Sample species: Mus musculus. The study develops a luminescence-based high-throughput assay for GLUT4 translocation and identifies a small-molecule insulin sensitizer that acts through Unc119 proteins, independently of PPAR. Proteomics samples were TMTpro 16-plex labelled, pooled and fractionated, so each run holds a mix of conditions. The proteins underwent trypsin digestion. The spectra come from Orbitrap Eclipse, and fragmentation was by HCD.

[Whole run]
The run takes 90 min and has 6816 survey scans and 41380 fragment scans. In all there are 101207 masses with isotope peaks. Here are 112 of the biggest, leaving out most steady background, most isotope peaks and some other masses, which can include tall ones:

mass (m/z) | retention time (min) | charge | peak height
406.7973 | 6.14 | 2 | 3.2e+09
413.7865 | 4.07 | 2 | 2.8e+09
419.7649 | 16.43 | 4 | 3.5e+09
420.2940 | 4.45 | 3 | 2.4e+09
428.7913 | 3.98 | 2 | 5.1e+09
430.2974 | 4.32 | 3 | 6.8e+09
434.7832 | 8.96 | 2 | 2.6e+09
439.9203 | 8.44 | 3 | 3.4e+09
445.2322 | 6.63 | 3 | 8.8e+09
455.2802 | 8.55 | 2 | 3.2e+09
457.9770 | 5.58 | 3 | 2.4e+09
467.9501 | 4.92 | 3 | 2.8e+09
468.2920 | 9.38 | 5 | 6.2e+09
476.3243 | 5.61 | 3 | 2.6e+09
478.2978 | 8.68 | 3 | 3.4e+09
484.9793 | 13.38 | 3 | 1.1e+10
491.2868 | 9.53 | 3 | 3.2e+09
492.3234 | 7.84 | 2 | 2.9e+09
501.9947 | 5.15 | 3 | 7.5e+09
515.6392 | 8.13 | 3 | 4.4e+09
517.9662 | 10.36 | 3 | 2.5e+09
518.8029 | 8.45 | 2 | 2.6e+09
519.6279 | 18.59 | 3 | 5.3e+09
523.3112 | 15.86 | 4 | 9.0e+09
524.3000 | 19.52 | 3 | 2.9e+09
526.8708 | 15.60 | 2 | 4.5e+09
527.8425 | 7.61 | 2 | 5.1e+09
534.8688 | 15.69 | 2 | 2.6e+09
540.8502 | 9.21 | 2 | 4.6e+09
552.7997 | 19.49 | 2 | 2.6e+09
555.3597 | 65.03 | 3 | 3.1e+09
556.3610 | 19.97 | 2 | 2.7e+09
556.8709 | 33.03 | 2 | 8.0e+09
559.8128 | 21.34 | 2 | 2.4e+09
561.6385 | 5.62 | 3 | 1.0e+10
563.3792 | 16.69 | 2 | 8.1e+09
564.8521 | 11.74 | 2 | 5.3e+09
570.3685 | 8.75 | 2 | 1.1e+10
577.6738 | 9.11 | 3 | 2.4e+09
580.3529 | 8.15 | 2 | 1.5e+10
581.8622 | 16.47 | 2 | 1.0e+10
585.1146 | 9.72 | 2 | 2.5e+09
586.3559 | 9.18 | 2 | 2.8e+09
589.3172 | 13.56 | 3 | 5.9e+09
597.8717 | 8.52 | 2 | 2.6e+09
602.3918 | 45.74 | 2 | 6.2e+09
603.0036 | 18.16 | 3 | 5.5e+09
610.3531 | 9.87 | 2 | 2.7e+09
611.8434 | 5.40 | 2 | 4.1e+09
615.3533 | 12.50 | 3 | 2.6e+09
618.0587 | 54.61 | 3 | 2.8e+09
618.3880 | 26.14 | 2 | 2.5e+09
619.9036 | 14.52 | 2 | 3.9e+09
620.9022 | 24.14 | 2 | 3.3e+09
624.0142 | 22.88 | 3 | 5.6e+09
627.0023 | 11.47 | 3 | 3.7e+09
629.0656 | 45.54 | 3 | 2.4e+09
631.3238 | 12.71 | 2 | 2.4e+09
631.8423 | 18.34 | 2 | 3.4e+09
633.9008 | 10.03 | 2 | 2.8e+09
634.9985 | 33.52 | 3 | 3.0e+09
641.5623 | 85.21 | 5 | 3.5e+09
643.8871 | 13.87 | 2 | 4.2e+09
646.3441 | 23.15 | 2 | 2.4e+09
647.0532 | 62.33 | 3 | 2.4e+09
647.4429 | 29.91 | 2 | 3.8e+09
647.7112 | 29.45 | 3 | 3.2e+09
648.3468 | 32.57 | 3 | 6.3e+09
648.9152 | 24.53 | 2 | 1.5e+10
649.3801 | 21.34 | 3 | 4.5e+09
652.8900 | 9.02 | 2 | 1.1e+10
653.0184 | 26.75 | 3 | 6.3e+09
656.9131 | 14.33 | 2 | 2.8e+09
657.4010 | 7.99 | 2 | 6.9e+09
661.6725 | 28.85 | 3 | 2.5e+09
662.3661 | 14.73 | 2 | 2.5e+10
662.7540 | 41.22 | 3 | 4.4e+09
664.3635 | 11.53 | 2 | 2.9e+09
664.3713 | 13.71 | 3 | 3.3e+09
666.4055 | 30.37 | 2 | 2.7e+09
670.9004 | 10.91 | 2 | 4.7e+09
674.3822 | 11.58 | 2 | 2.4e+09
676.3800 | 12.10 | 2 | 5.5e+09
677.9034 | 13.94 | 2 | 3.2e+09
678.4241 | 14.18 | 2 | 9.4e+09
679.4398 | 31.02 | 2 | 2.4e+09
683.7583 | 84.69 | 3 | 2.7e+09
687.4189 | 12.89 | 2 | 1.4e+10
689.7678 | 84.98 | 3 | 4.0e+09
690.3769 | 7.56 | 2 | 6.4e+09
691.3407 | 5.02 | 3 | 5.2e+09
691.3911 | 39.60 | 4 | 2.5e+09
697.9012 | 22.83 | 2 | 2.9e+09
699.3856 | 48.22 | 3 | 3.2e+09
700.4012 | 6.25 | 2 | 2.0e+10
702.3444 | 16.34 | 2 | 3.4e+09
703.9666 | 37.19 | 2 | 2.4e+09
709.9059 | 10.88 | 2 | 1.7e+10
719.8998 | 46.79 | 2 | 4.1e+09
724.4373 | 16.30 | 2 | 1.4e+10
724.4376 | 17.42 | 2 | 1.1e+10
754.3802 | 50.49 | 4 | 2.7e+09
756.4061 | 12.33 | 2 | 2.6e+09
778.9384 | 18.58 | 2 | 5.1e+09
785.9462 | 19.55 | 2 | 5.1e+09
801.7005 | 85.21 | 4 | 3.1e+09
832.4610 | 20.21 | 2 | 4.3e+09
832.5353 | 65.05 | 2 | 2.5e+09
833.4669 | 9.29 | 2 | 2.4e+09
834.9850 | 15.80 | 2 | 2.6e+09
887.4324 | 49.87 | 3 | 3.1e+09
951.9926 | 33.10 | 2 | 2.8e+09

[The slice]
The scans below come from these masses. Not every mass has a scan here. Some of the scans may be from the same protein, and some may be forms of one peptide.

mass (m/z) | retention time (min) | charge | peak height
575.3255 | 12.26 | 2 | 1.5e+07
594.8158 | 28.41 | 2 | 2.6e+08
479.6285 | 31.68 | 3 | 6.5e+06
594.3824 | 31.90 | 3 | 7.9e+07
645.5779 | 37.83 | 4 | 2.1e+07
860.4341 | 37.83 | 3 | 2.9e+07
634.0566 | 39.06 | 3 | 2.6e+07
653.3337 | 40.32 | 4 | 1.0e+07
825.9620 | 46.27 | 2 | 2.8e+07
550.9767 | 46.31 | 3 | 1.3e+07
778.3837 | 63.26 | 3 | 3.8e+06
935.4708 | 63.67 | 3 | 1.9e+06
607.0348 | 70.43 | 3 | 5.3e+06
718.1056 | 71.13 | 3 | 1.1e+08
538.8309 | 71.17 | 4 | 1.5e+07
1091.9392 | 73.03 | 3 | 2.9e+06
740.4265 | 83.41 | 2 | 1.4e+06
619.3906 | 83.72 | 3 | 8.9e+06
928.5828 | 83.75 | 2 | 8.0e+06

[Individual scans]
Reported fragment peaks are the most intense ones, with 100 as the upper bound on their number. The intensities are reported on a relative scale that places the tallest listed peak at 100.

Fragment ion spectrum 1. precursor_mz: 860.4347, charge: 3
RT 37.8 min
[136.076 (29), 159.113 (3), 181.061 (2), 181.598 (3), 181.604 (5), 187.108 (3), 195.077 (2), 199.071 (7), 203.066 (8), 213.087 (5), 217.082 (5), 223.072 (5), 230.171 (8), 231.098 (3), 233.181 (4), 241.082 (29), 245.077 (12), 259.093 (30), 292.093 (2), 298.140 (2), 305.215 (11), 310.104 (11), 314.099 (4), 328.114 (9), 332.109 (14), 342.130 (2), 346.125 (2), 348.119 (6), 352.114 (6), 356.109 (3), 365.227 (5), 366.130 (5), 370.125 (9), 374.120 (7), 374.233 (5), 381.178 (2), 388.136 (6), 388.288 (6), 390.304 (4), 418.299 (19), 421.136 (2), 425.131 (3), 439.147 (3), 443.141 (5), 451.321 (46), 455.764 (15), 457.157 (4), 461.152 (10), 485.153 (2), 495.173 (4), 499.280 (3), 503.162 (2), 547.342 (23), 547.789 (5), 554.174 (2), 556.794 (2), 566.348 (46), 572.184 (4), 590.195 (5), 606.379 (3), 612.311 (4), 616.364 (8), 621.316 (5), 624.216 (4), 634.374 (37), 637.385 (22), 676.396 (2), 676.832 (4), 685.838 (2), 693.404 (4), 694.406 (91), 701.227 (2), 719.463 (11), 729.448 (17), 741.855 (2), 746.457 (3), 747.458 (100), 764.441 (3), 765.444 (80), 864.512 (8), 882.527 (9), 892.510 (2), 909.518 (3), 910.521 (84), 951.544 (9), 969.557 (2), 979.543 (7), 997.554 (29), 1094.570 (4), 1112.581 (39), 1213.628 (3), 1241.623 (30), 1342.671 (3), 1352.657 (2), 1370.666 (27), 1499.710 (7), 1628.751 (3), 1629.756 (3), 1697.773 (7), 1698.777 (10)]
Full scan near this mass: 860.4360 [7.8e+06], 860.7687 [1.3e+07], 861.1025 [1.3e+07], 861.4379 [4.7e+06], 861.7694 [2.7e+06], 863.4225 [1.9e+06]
Peptide: [+304.2071]-LESLYSDEEEESVAGADK[+304.2071]
Est. probability: 99%
From: Solute carrier family 12 member 4 (Slc12a4, Q9JIS8)
Explained peaks: y1 at 451.321, y2 at 566.348, y3 at 637.385, y4 at 694.406, y5 at 765.444, y6 at 864.512, y7 at 951.544, b1 at 418.299, b2 at 547.342, b3 at 634.374, b4 at 747.458, b5 at 910.521, b6 at 997.554, b7 at 1112.581, b8 at 1241.623, b9 at 1370.666, b10 at 1499.710, b11 at 1628.751, y4-H2O at 676.396, b3-H2O at 616.364, b4-H2O at 729.448, b5-H2O at 892.510, b6-H2O at 979.543, b7-H2O at 1094.570, b9-H2O at 1352.657, b12-H2O at 1697.773, a1 at 390.304, a3 at 606.379, a4 at 719.463, a5 at 882.527, a6 at 969.557, a8 at 1213.628, a9 at 1342.671, int SV-CO at 159.113, int SV at 187.108, int ES-H2O at 199.071, int SD at 203.066, int ES at 217.082, int EE-CO at 231.098, int EE-H2O at 241.082, int DE at 245.077, int EE at 259.093, int SDE-H2O at 314.099, int EES-H2O at 328.114, int SDE at 332.109, int EES at 346.125, int YSD-H2O at 348.119, int DEE-H2O at 356.109, int YSD at 366.130, int EEE-H2O at 370.125, int DEE at 374.120, int EEE at 388.136, int SDEE at 461.152, int YSDE at 495.173, int DEEE at 503.162, immonium Y at 136.076, cleaved tag at 305.215, b11 iso1 at 1629.756, b12-H2O iso1 at 1698.777

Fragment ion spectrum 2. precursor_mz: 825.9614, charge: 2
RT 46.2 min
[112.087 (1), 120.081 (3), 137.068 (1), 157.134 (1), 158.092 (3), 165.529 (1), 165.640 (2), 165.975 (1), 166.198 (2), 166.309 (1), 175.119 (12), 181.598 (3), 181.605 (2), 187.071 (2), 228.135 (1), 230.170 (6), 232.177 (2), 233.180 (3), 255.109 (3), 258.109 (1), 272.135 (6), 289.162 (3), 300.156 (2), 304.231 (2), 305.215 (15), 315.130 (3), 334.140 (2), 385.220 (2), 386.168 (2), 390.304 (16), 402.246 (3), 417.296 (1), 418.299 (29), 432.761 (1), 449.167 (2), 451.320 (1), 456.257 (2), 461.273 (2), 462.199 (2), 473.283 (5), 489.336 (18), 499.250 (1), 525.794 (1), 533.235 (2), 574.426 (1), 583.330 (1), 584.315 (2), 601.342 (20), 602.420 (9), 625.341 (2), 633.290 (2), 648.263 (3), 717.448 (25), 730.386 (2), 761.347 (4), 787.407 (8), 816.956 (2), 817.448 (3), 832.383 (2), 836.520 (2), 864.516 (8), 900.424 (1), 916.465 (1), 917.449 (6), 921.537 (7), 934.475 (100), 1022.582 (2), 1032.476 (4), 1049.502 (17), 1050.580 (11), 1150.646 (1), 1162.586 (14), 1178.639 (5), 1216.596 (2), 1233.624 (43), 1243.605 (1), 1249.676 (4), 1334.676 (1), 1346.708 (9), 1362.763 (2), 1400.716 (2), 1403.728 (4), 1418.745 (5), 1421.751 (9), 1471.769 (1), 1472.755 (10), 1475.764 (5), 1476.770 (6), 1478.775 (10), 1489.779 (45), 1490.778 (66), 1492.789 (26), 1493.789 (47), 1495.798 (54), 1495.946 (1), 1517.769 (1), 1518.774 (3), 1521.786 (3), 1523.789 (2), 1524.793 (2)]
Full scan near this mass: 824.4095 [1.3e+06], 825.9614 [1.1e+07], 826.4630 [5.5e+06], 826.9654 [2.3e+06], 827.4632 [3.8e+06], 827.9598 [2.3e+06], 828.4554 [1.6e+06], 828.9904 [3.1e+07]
Peptide: [+304.2071]-IAIDFGEQALNR
Est. probability: 99%
From: Mineralization regulator ANKH (Ankh, Q9JHZ2)
Explained peaks: y1 at 175.119, y2 at 289.162, y3 at 402.246, y4 at 473.283, y5 at 601.342, y6 at 730.386, y7 at 787.407, y8 at 934.475, y9 at 1049.502, y10 at 1162.586, y11 at 1233.624, b1 at 418.299, b2 at 489.336, b3 at 602.420, b4 at 717.448, b5 at 864.516, b6 at 921.537, b7 at 1050.580, b8 at 1178.639, b9 at 1249.676, b10 at 1362.763, y1-NH3 at 158.092, y2-NH3 at 272.135, y3-NH3 at 385.220, y4-NH3 at 456.257, y5-NH3 at 584.315, y8-H2O at 916.465, y8-NH3 at 917.449, y9-NH3 at 1032.476, y11-NH3 at 1216.596, a1 at 390.304, a3 at 574.426, a5 at 836.520, a7 at 1022.582, a8 at 1150.646, precursor-H2O²⁺ at 816.956, precursor-NH3²⁺ at 817.448, int GE at 187.071, int LN at 228.135, int EQ at 258.109, int AID at 300.156, int GEQ at 315.130, int FGE at 334.140, int GEQA at 386.168, int DFGE at 449.167, int FGEQ at 462.199, immonium R-NH3 at 112.087, immonium F at 120.081, cleaved tag at 305.215

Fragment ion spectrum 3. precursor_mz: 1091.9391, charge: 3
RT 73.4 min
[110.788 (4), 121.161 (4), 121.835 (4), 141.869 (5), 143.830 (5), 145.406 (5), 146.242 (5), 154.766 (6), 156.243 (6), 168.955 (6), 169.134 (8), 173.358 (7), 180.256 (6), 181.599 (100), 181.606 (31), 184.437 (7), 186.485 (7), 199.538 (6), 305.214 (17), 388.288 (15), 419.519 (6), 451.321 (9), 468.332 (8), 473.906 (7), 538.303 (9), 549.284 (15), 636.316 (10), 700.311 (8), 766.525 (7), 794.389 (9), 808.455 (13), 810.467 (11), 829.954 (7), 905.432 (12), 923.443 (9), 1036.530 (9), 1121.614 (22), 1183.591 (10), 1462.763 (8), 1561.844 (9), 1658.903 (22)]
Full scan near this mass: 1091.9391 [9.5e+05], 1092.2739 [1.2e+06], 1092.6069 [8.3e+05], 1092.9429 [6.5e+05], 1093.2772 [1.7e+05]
Peptide: [+304.2071]-EDSWTLFK[+304.2071]PPPVFPVDNSSAK[+304.2071]
Est. probability: 99%
From: FMR1-interacting protein NUFIP2 (Nufip2, Q5F2E7)
Explained peaks: y1 at 451.321, y5 at 810.467, y8 at 1121.614, y12 at 1561.844, y13 at 1658.903, y13²⁺ at 829.954, b2 at 549.284, b3 at 636.316, b5 at 923.443, b6 at 1036.530, b7 at 1183.591, b8²⁺ at 808.455, b5-H2O at 905.432, int PPPVF at 538.303, cleaved tag at 305.214

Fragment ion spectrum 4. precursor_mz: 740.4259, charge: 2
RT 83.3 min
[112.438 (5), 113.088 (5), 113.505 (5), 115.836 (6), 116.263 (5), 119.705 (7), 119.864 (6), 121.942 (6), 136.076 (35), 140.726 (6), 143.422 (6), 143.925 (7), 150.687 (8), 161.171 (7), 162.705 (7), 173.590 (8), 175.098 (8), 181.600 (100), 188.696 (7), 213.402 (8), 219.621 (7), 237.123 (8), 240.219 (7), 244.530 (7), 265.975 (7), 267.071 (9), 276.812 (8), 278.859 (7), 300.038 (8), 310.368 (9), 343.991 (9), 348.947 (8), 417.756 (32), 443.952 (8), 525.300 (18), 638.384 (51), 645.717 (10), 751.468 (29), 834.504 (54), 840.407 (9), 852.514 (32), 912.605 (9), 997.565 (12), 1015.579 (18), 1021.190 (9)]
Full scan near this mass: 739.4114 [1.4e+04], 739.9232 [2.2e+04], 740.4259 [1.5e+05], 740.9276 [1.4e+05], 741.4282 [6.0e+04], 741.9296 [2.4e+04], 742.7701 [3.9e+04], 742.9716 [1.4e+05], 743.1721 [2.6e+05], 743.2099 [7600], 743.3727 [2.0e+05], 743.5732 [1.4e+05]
Peptide: [+304.2071]-GYLLTYVIAY
Est. probability: 98%
From: Alkyldihydroxyacetonephosphate synthase, peroxisomal (Agps, Q8C0I1)
Explained peaks: b2 at 525.300, b3 at 638.384, b4 at 751.468, b5 at 852.514, b6 at 1015.579, b5-H2O at 834.504, b6-H2O at 997.565, immonium Y at 136.076

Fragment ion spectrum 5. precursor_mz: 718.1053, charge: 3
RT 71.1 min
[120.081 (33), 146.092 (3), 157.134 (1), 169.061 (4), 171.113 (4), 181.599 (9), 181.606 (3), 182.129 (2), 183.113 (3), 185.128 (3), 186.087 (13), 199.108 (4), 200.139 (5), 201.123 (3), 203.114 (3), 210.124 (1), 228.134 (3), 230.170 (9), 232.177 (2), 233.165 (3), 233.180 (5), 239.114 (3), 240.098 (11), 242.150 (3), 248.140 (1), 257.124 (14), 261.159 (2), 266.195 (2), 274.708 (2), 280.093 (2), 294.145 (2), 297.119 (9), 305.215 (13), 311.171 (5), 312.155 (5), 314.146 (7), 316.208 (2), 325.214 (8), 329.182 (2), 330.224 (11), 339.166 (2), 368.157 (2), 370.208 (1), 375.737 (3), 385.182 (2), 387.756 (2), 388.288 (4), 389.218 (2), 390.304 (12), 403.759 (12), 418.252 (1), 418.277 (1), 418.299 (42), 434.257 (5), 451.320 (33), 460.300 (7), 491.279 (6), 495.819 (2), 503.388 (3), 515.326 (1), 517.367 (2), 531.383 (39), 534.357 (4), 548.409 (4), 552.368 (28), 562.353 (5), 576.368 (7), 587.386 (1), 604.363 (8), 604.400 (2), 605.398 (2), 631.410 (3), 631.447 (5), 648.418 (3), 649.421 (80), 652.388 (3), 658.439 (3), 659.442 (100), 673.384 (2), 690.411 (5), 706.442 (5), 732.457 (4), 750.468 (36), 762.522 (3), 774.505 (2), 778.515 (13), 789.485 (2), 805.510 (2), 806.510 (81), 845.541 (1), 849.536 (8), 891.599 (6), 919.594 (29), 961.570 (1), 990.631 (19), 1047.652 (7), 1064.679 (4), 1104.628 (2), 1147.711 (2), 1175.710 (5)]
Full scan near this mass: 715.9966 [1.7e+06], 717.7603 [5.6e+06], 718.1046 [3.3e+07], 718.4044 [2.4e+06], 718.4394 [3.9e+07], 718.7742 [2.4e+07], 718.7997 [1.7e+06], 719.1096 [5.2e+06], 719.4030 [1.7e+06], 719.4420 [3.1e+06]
Peptide: [+304.2071]-LLQFLAGQQVTPTK[+304.2071]
Est. probability: 99%
From: Checkpoint protein HUS1 (Hus1, Q8BQY8)
Explained peaks: y1 at 451.320, y2 at 552.368, y3 at 649.421, y3²⁺ at 325.214, y4 at 750.468, y4²⁺ at 375.737, y5 at 849.536, b1 at 418.299, b2 at 531.383, b3 at 659.442, b4 at 806.510, b5 at 919.594, b6 at 990.631, b7 at 1047.652, b8 at 1175.710, y2-H2O at 534.357, y3-H2O at 631.410, y3-H2O²⁺ at 316.208, y4-H2O at 732.457, b4-NH3 at 789.485, a1 at 390.304, a2 at 503.388, a3 at 631.447, a4 at 778.515, a5 at 891.599, a8 at 1147.711, int LA-CO at 157.134, int TP-CO at 171.113, int VT-H2O at 183.113, int LA at 185.128, int GQ at 186.087, int TP at 199.108, int QV-CO at 200.139, int VT at 201.123, int QV at 228.134, int FL-CO at 233.165, int LQ at 242.150, int QQ at 257.124, int FL at 261.159, int QVT-H2O at 311.171, int GQQ at 314.146, int QVT at 329.182, int LAGQ at 370.208, int AGQQ at 385.182, int LQF at 389.218, immonium F at 120.081, cleaved tag at 305.215

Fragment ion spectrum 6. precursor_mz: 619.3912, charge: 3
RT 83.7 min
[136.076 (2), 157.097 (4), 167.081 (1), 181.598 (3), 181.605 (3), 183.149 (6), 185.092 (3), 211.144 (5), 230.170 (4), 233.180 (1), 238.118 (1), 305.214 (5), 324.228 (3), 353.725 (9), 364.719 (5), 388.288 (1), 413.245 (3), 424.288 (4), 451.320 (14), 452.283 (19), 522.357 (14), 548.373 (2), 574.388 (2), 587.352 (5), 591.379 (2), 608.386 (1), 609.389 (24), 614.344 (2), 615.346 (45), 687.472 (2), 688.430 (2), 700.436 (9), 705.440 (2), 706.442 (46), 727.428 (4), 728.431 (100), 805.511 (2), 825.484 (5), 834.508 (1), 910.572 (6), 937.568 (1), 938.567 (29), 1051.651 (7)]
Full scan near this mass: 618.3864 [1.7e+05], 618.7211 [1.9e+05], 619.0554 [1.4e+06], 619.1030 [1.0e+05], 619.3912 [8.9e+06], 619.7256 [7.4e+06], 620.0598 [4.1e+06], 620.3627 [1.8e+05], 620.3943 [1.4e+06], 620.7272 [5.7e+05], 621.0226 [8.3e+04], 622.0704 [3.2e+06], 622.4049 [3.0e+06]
Peptide: [+304.2071]-FYLPILVPSAK[+304.2071]
Est. probability: 99%
From: Glycosyltransferase 8 domain-containing protein 1 (Glt8d1, Q6NSU3)
Explained peaks: y1 at 451.320, y2 at 522.357, y3 at 609.389, y4 at 706.442, y4²⁺ at 353.725, y5 at 805.511, b1 at 452.283, b2 at 615.346, b3 at 728.431, b4 at 825.484, b5 at 938.567, b6 at 1051.651, y3-H2O at 591.379, y4-H2O at 688.430, a1 at 424.288, a2 at 587.352, a3 at 700.436, a5 at 910.572, int PS-CO at 157.097, int PS-H2O at 167.081, int LP-CO at 183.149, int PS at 185.092, int LP at 211.144, int LPI at 324.228, immonium Y at 136.076, cleaved tag at 305.214

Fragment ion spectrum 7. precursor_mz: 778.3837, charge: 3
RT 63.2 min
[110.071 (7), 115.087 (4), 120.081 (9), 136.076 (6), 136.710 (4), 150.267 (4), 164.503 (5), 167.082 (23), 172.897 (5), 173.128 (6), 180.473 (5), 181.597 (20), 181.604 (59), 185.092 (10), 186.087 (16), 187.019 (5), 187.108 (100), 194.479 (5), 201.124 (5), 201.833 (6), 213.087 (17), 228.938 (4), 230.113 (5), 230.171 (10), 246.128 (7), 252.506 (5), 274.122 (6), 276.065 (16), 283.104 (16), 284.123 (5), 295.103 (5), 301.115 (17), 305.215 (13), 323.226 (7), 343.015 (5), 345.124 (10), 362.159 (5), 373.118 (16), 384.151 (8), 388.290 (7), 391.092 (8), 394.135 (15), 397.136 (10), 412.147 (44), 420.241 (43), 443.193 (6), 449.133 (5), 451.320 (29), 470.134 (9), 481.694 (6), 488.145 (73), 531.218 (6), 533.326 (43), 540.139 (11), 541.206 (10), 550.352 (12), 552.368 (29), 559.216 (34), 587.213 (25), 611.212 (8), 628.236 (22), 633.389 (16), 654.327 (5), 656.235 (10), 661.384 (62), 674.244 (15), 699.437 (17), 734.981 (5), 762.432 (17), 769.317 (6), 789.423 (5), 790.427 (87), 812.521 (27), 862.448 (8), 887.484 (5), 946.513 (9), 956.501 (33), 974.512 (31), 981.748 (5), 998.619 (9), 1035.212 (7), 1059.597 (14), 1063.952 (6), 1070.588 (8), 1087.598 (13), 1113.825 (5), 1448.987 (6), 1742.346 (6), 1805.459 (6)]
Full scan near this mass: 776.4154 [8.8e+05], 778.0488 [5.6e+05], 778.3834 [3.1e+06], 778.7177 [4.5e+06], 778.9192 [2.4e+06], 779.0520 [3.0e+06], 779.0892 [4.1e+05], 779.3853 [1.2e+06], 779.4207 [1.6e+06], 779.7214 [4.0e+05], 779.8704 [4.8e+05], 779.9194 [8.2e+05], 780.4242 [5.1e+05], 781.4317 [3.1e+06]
Peptide: [+304.2071]-DLQEPSIPDC[+57.0215]DVSIC[+57.0215]LPA
Est. probability: 90%
From: Checkpoint protein HUS1 (Hus1, Q8BQY8)
Explained peaks: y2 at 187.108, b1 at 420.241, b2 at 533.326, b3 at 661.384, b4 at 790.427, b5 at 887.484, b6 at 974.512, b7 at 1087.598, b6-H2O at 956.501, a3 at 633.389, a4 at 762.432, a6 at 946.513, a7 at 1059.597, int PDC[+57.0215] at 373.118, int DC[+57.0215]D at 391.092, int PDC[+57.0215]D at 488.145, int PDC[+57.0215]DV at 587.213, int PDC[+57.0215]DVS at 674.244, cleaved tag at 305.215

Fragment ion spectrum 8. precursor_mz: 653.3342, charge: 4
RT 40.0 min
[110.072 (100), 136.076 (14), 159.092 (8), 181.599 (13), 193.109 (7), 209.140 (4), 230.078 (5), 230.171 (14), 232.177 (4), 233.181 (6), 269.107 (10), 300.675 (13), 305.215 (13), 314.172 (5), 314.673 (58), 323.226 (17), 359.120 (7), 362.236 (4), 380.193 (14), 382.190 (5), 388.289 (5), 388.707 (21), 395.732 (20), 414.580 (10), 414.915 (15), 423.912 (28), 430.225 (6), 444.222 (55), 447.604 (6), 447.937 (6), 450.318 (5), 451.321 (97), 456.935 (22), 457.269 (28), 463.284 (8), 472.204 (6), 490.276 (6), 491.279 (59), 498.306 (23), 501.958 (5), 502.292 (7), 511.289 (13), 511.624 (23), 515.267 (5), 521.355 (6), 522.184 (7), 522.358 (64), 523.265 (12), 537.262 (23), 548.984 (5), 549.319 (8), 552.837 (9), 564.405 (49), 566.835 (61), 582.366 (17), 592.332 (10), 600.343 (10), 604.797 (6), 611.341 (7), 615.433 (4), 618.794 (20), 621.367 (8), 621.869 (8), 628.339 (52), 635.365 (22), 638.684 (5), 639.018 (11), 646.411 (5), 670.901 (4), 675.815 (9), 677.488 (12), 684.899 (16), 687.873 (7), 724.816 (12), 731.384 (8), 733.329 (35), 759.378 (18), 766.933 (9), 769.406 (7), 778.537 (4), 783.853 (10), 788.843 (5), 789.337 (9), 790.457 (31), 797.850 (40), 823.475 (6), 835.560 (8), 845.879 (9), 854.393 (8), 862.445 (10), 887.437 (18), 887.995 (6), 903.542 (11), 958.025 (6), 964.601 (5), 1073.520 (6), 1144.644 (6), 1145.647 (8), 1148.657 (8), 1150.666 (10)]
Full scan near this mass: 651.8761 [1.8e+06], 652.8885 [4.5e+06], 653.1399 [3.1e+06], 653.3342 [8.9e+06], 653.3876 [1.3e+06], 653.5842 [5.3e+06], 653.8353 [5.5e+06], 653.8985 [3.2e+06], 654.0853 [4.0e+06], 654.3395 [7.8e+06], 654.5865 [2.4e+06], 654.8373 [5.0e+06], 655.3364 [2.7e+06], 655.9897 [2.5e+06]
Peptide: [+304.2071]-GEHMQWYNDELLHMAK[+304.2071]
Est. probability: 99%
From: ER degradation-enhancing alpha-mannosidase-like protein 3 (Edem3, Q2HXL6)
Explained peaks: y1 at 451.321, y2 at 522.358, y4 at 790.457, y4²⁺ at 395.732, y5 at 903.542, y9²⁺ at 687.873, y10²⁺ at 769.406, y11²⁺ at 862.445, b1 at 362.236, b2 at 491.279, b3 at 628.339, b3²⁺ at 314.673, b4 at 759.378, b4²⁺ at 380.193, b5 at 887.437, b5²⁺ at 444.222, b6 at 1073.520, b6²⁺ at 537.262, b7²⁺ at 618.794, b8²⁺ at 675.815, b9²⁺ at 733.329, b10²⁺ at 797.850, b11²⁺ at 854.393, b9-NH3²⁺ at 724.816, b10-H2O²⁺ at 788.843, b10-NH3²⁺ at 789.337, b11-NH3²⁺ at 845.879, a2 at 463.284, a3 at 600.343, a4 at 731.384, int ND at 230.078, int HM at 269.107, int NDE at 359.120, int LHM at 382.190, int NDEL at 472.204, int YNDE at 522.184, immonium H at 110.072, immonium Y at 136.076, immonium W at 159.092, cleaved tag at 305.215

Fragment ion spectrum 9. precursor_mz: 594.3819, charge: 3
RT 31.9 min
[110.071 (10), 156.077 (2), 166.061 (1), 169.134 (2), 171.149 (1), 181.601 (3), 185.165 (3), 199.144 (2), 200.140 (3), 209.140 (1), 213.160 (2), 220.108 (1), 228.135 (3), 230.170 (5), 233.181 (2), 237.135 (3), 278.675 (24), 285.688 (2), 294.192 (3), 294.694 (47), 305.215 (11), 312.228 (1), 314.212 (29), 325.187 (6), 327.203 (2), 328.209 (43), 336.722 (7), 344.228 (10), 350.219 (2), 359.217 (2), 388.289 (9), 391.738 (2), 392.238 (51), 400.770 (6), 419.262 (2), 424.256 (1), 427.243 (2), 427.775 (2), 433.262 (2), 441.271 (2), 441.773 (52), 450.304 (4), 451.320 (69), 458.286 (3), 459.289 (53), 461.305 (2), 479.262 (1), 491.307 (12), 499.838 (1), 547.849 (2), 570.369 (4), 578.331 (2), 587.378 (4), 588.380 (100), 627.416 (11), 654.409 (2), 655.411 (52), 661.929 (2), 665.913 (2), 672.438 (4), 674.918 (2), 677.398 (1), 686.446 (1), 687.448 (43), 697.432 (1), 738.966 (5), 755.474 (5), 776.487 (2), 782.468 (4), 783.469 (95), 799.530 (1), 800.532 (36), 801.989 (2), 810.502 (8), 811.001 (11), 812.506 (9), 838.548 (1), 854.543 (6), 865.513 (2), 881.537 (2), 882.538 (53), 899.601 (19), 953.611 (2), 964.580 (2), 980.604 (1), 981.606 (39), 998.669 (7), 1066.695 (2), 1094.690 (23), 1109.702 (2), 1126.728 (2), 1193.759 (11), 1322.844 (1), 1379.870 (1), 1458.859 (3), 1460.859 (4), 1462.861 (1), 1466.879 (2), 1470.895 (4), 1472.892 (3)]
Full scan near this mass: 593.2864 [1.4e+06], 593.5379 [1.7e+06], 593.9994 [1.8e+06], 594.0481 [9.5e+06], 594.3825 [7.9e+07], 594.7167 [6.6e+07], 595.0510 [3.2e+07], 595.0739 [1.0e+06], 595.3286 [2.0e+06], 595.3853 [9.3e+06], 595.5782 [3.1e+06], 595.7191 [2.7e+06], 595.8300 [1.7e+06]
Peptide: [+304.2071]-PGPVQVVLVHK[+304.2071]
Est. probability: 90%
Explained peaks: y1 at 451.320, y2 at 588.380, y2²⁺ at 294.694, y3 at 687.448, y3²⁺ at 344.228, y4 at 800.532, y4²⁺ at 400.770, y5 at 899.601, y5²⁺ at 450.304, y6 at 998.669, y6²⁺ at 499.838, y7 at 1126.728, y9 at 1322.844, y9²⁺ at 661.929, y10 at 1379.870, b2 at 459.289, b4 at 655.411, b5 at 783.469, b6 at 882.538, b7 at 981.606, b8 at 1094.690, b9 at 1193.759, b10²⁺ at 665.913, y2-H2O at 570.369, y7-NH3 at 1109.702, b6-NH3 at 865.513, b7-NH3 at 964.580, a4 at 627.416, a5 at 755.474, a6 at 854.543, a7 at 953.611, a8 at 1066.695, int VV-CO at 171.149, int VL-CO at 185.165, int VV at 199.144, int VQ-CO at 200.140, int VH-CO at 209.140, int VL at 213.160, int VQ at 228.135, int VH at 237.135, int VVL at 312.228, int PVQ at 325.187, int VQV at 327.203, int LVH at 350.219, int PVQV at 424.256, immonium H at 110.071, cleaved tag at 305.215

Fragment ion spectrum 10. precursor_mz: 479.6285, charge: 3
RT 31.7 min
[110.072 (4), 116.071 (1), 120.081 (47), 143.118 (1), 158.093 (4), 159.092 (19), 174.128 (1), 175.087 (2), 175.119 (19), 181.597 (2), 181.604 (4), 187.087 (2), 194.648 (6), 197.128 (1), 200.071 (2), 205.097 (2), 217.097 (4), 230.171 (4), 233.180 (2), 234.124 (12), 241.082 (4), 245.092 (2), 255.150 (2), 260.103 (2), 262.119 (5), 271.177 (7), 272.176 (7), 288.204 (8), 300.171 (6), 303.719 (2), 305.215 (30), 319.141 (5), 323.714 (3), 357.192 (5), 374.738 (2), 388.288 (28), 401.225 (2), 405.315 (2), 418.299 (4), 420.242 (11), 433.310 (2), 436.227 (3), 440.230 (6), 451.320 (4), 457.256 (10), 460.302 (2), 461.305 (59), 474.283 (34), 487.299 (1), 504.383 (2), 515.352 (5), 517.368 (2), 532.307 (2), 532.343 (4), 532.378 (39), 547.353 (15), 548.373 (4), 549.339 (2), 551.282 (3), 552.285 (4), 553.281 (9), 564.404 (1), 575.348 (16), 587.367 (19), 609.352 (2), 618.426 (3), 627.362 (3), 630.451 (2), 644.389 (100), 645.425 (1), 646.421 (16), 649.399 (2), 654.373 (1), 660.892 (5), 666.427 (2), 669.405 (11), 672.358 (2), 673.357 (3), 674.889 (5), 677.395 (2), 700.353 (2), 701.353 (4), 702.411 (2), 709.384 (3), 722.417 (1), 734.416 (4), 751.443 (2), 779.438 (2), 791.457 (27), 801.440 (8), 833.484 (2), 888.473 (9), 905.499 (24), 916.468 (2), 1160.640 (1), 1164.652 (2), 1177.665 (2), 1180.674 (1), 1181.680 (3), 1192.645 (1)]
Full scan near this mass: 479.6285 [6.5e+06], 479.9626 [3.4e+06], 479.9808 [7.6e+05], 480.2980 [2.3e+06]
Peptide: VK[+304.2071]NFGIWLR
Est. probability: 99%
From: Large ribosomal subunit protein eL20 (Rpl18a, P62717)
Explained peaks: y1 at 175.119, y2 at 288.204, y3 at 474.283, y4 at 587.367, y5 at 644.389, y6 at 791.457, y7 at 905.499, y8²⁺ at 669.405, b2 at 532.378, b3 at 646.421, b3²⁺ at 323.714, y1-NH3 at 158.093, y2-NH3 at 271.177, y3-NH3 at 457.256, y5-NH3 at 627.362, y7-NH3 at 888.473, y8-NH3²⁺ at 660.892, b2-NH3 at 515.352, b5-NH3 at 833.484, a2 at 504.383, a3 at 618.426, int FG at 205.097, int NF-CO at 234.124, int NF at 262.119, int IW-CO at 272.176, int IW at 300.171, int NFG at 319.141, int GIW at 357.192, int K[+304.2071]N at 547.353, int K[+304.2071]NFG at 751.443, immonium F at 120.081, immonium W at 159.092, cleaved tag at 305.215

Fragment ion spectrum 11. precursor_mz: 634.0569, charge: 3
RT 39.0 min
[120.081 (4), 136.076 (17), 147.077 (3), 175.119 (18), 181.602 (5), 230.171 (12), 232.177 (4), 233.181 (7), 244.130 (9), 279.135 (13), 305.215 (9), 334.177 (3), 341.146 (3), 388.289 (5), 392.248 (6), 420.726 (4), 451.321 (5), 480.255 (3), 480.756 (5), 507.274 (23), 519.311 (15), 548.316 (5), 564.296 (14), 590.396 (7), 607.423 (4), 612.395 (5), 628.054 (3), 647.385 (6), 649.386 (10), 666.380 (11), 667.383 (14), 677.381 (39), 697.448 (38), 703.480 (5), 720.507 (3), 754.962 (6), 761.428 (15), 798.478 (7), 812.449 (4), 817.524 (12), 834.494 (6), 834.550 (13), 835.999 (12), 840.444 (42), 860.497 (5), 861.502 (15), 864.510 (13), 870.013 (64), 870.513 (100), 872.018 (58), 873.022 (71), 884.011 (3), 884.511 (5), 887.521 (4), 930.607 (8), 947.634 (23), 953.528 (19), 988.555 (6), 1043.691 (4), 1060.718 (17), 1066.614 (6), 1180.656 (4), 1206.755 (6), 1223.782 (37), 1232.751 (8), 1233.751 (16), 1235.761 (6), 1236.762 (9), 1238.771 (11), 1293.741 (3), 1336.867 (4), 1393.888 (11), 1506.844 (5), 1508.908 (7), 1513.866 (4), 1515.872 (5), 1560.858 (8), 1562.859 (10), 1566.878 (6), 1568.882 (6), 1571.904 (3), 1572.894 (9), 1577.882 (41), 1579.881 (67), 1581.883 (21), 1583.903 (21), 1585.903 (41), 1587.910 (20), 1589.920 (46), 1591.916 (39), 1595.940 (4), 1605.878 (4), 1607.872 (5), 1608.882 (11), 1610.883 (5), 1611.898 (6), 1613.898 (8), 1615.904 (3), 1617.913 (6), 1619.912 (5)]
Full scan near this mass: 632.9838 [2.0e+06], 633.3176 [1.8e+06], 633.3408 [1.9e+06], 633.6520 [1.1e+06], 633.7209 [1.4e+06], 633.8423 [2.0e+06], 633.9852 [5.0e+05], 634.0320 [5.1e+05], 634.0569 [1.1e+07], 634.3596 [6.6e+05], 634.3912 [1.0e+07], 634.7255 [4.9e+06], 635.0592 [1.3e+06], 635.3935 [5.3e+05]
Peptide: [+304.2071]-SDGIYIINLK[+304.2071]R
Est. probability: 99%
From: Small ribosomal subunit protein uS2 (Rpsa, P14206)
Explained peaks: y1 at 175.119, y2 at 607.423, y3 at 720.507, y4 at 834.550, y5 at 947.634, y6 at 1060.718, y7 at 1223.782, y7²⁺ at 612.395, y8 at 1336.867, y9 at 1393.888, y9²⁺ at 697.448, y10 at 1508.908, y10²⁺ at 754.962, b1 at 392.248, b2 at 507.274, b3 at 564.296, b4 at 677.381, b5 at 840.444, b6 at 953.528, b7 at 1066.614, b8 at 1180.656, b9 at 1293.741, y2-NH3 at 590.396, y3-NH3 at 703.480, y4-NH3 at 817.524, y5-NH3 at 930.607, y6-NH3 at 1043.691, y7-NH3 at 1206.755, a4 at 649.386, a5 at 812.449, precursor-H2O³⁺ at 628.054, int GIY at 334.177, immonium Y at 136.076, cleaved tag at 305.215

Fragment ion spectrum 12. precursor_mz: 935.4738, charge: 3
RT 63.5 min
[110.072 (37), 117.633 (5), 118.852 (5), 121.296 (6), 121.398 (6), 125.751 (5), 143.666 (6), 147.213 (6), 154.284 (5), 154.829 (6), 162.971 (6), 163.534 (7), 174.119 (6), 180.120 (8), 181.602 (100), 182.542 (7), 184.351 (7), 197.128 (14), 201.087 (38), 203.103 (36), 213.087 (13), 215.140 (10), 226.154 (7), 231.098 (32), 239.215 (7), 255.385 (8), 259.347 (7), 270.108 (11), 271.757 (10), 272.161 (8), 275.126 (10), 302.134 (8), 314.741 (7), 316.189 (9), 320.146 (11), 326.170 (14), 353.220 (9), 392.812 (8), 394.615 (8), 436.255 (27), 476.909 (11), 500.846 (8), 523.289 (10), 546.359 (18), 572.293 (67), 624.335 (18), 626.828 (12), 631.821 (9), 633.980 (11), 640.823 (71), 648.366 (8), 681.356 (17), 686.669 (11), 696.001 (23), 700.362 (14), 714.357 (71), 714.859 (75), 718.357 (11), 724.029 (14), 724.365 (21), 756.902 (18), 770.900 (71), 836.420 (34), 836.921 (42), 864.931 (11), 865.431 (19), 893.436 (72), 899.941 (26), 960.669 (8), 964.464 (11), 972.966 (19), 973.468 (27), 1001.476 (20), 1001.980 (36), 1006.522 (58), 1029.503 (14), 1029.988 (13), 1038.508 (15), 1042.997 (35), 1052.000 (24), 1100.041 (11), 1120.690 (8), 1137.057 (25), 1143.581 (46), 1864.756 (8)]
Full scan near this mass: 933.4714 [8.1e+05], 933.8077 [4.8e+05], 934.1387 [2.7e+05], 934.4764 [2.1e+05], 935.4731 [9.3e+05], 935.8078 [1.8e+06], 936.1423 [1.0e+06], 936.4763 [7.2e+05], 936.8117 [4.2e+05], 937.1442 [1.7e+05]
Peptide: [+304.2071]-MSTGPDIHHFIMGSEGTLGVITEA
Est. probability: 99%
From: Alkyldihydroxyacetonephosphate synthase, peroxisomal (Agps, Q8C0I1)
Explained peaks: y3 at 320.146, y17²⁺ at 899.941, b1 at 436.255, b2 at 523.289, b3 at 624.335, b4 at 681.356, b6 at 893.436, b7 at 1006.522, b8 at 1143.581, b8²⁺ at 572.293, b9²⁺ at 640.823, b10²⁺ at 714.357, b11²⁺ at 770.900, b12²⁺ at 836.420, b13²⁺ at 864.931, b15²⁺ at 972.966, b16²⁺ at 1001.476, b17²⁺ at 1052.000, b19²⁺ at 1137.057, y2-H2O at 201.087, y3-H2O at 302.134, b9-H2O²⁺ at 631.821, b17-H2O²⁺ at 1042.997, int TL-H2O at 197.128, int TE-CO at 203.103, int PD at 213.087, int TL at 215.140, int TE at 231.098, int GPD at 270.108, int GTL at 272.161, int HH at 275.126, int PDI at 326.170, immonium H at 110.072, b10²⁺ iso1 at 714.859, b12²⁺ iso1 at 836.921, b13²⁺ iso1 at 865.431, b15²⁺ iso1 at 973.468, b16²⁺ iso1 at 1001.980

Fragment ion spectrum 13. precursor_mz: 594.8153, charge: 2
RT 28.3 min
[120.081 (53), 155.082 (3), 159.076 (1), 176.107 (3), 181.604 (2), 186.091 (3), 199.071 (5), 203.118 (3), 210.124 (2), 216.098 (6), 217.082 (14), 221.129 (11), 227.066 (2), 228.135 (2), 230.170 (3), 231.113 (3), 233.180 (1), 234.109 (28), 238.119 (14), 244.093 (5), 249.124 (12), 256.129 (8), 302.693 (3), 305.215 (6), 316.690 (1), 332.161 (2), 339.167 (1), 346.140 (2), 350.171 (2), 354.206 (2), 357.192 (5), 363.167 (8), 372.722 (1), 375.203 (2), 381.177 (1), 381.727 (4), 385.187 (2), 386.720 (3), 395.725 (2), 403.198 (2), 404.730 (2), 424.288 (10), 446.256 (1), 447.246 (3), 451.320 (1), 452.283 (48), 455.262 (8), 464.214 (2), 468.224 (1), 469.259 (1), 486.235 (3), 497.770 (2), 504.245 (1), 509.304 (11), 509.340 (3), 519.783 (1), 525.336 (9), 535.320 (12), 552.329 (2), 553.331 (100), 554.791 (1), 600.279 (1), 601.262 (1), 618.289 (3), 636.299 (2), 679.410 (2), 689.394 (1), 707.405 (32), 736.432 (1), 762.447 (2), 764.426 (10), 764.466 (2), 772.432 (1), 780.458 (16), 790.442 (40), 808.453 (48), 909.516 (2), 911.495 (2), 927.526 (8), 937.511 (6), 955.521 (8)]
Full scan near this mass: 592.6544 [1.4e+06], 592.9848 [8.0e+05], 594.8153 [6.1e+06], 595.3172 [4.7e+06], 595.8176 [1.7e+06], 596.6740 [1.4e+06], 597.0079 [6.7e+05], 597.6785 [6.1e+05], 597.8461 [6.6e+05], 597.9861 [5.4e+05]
Peptide: [+304.2071]-FTPGTFTN
Est. probability: 98%
From: Small ribosomal subunit protein uS2 (Rpsa, P14206)
Explained peaks: y2 at 234.109, y3 at 381.177, y6 at 636.299, b1 at 452.283, b2 at 553.331, b4 at 707.405, b5 at 808.453, b6 at 955.521, y2-H2O at 216.098, y2-NH3 at 217.082, y3-H2O at 363.167, y4-H2O at 464.214, y6-H2O at 618.289, b2-H2O at 535.320, b4-H2O at 689.394, b5-H2O at 790.442, b6-H2O at 937.511, a1 at 424.288, a2 at 525.336, a4 at 679.410, a5 at 780.458, a6 at 927.526, int PG at 155.082, int GT at 159.076, int TF-CO at 221.129, int TF-H2O at 231.113, int TPG-H2O at 238.119, int TF at 249.124, int TPG at 256.129, int TFT-H2O at 332.161, int TFT at 350.171, int PGTF at 403.198, int PGTFT at 504.245, immonium F at 120.081, cleaved tag at 305.215

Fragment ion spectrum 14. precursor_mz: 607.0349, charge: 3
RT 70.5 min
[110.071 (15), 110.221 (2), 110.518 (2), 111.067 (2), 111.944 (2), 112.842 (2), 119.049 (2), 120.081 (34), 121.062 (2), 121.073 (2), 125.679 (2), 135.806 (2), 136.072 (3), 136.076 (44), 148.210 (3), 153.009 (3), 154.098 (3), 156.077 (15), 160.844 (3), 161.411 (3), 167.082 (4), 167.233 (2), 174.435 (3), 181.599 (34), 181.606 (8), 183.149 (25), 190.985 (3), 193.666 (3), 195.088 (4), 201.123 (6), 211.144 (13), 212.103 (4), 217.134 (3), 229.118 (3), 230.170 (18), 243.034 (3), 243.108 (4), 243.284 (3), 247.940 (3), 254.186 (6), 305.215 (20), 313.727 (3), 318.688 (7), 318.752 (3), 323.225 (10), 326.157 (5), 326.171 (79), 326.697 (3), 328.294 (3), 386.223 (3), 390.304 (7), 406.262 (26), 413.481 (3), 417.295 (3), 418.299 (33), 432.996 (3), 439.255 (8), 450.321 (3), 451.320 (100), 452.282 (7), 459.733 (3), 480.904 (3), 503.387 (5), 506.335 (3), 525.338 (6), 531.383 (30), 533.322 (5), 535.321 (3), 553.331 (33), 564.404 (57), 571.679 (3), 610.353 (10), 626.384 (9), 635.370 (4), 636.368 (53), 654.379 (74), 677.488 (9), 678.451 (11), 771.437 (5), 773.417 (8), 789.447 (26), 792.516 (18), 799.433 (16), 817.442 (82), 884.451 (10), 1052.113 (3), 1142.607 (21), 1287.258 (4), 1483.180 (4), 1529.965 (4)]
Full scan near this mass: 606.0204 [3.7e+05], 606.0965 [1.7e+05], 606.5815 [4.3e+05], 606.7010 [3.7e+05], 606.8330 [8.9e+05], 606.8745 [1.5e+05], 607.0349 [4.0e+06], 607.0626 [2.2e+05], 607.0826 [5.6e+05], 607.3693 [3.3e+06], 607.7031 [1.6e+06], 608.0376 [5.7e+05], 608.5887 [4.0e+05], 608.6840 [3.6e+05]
Peptide: [+304.2071]-TFTYPLDLIK[+304.2071]
Est. probability: 99%
From: Mitochondrial thiamine pyrophosphate carrier (Slc25a19, Q9DAM5)
Explained peaks: y1 at 451.320, y2 at 564.404, y3 at 677.488, y4 at 792.516, b1 at 406.262, b2 at 553.331, b3 at 654.379, b4 at 817.442, b7 at 1142.607, b2-H2O at 535.321, b3-H2O at 636.368, b4-H2O at 799.433, a2 at 525.338, a3 at 626.384, a4 at 789.447, int PL-CO at 183.149, int LD-CO at 201.123, int PL at 211.144, int LD at 229.118, int PLD at 326.171, int PLDL at 439.255, immonium F at 120.081, immonium Y at 136.076, cleaved tag at 305.215

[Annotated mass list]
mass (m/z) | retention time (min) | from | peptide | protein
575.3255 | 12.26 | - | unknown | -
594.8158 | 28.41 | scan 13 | [+304.2071]-FTPGTFTN | Rpsa
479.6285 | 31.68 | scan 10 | VK[+304.2071]NFGIWLR | Rpl18a
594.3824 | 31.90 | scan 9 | [+304.2071]-PGPVQVVLVHK[+304.2071] | -
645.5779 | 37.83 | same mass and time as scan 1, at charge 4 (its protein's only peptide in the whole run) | [+304.2071]-LESLYSDEEEESVAGADK[+304.2071] | Slc12a4 (rests on one peptide)
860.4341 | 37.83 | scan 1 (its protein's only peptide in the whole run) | [+304.2071]-LESLYSDEEEESVAGADK[+304.2071] | Slc12a4 (rests on one peptide)
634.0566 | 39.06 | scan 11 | [+304.2071]-SDGIYIINLK[+304.2071]R | Rpsa
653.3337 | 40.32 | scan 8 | [+304.2071]-GEHMQWYNDELLHMAK[+304.2071] | Edem3
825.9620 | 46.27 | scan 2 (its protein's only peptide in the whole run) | [+304.2071]-IAIDFGEQALNR | Ankh (rests on one peptide)
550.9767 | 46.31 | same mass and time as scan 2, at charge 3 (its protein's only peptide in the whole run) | [+304.2071]-IAIDFGEQALNR | Ankh (rests on one peptide)
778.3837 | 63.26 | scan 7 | [+304.2071]-DLQEPSIPDC[+57.0215]DVSIC[+57.0215]LPA | Hus1
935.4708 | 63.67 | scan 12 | [+304.2071]-MSTGPDIHHFIMGSEGTLGVITEA | Agps
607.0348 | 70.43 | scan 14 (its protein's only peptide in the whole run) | [+304.2071]-TFTYPLDLIK[+304.2071] | Slc25a19 (rests on one peptide)
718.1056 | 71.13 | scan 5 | [+304.2071]-LLQFLAGQQVTPTK[+304.2071] | Hus1
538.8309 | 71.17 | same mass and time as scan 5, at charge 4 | [+304.2071]-LLQFLAGQQVTPTK[+304.2071] | Hus1
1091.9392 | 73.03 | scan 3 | [+304.2071]-EDSWTLFK[+304.2071]PPPVFPVDNSSAK[+304.2071] | Nufip2
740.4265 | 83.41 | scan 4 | [+304.2071]-GYLLTYVIAY | Agps
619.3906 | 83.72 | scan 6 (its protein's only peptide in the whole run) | [+304.2071]-FYLPILVPSAK[+304.2071] | Glt8d1 (rests on one peptide)
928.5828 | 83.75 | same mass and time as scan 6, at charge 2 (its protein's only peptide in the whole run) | [+304.2071]-FYLPILVPSAK[+304.2071] | Glt8d1 (rests on one peptide)

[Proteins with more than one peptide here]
- Scans 4 and 12: 2 peptides of Alkyldihydroxyacetonephosphate synthase, peroxisomal (Agps, Q8C0I1). These scans cover residues 341-364 and 491-500 of its 645 residues.
- Scans 5 and 7: 2 peptides of Checkpoint protein HUS1 (Hus1, Q8BQY8). These scans cover residues 145-162 and 237-250 of its 280 residues.
- Scans 11 and 13: 2 peptides of Small ribosomal subunit protein uS2 (Rpsa, P14206). These scans cover residues 43-53 and 103-110 of its 295 residues.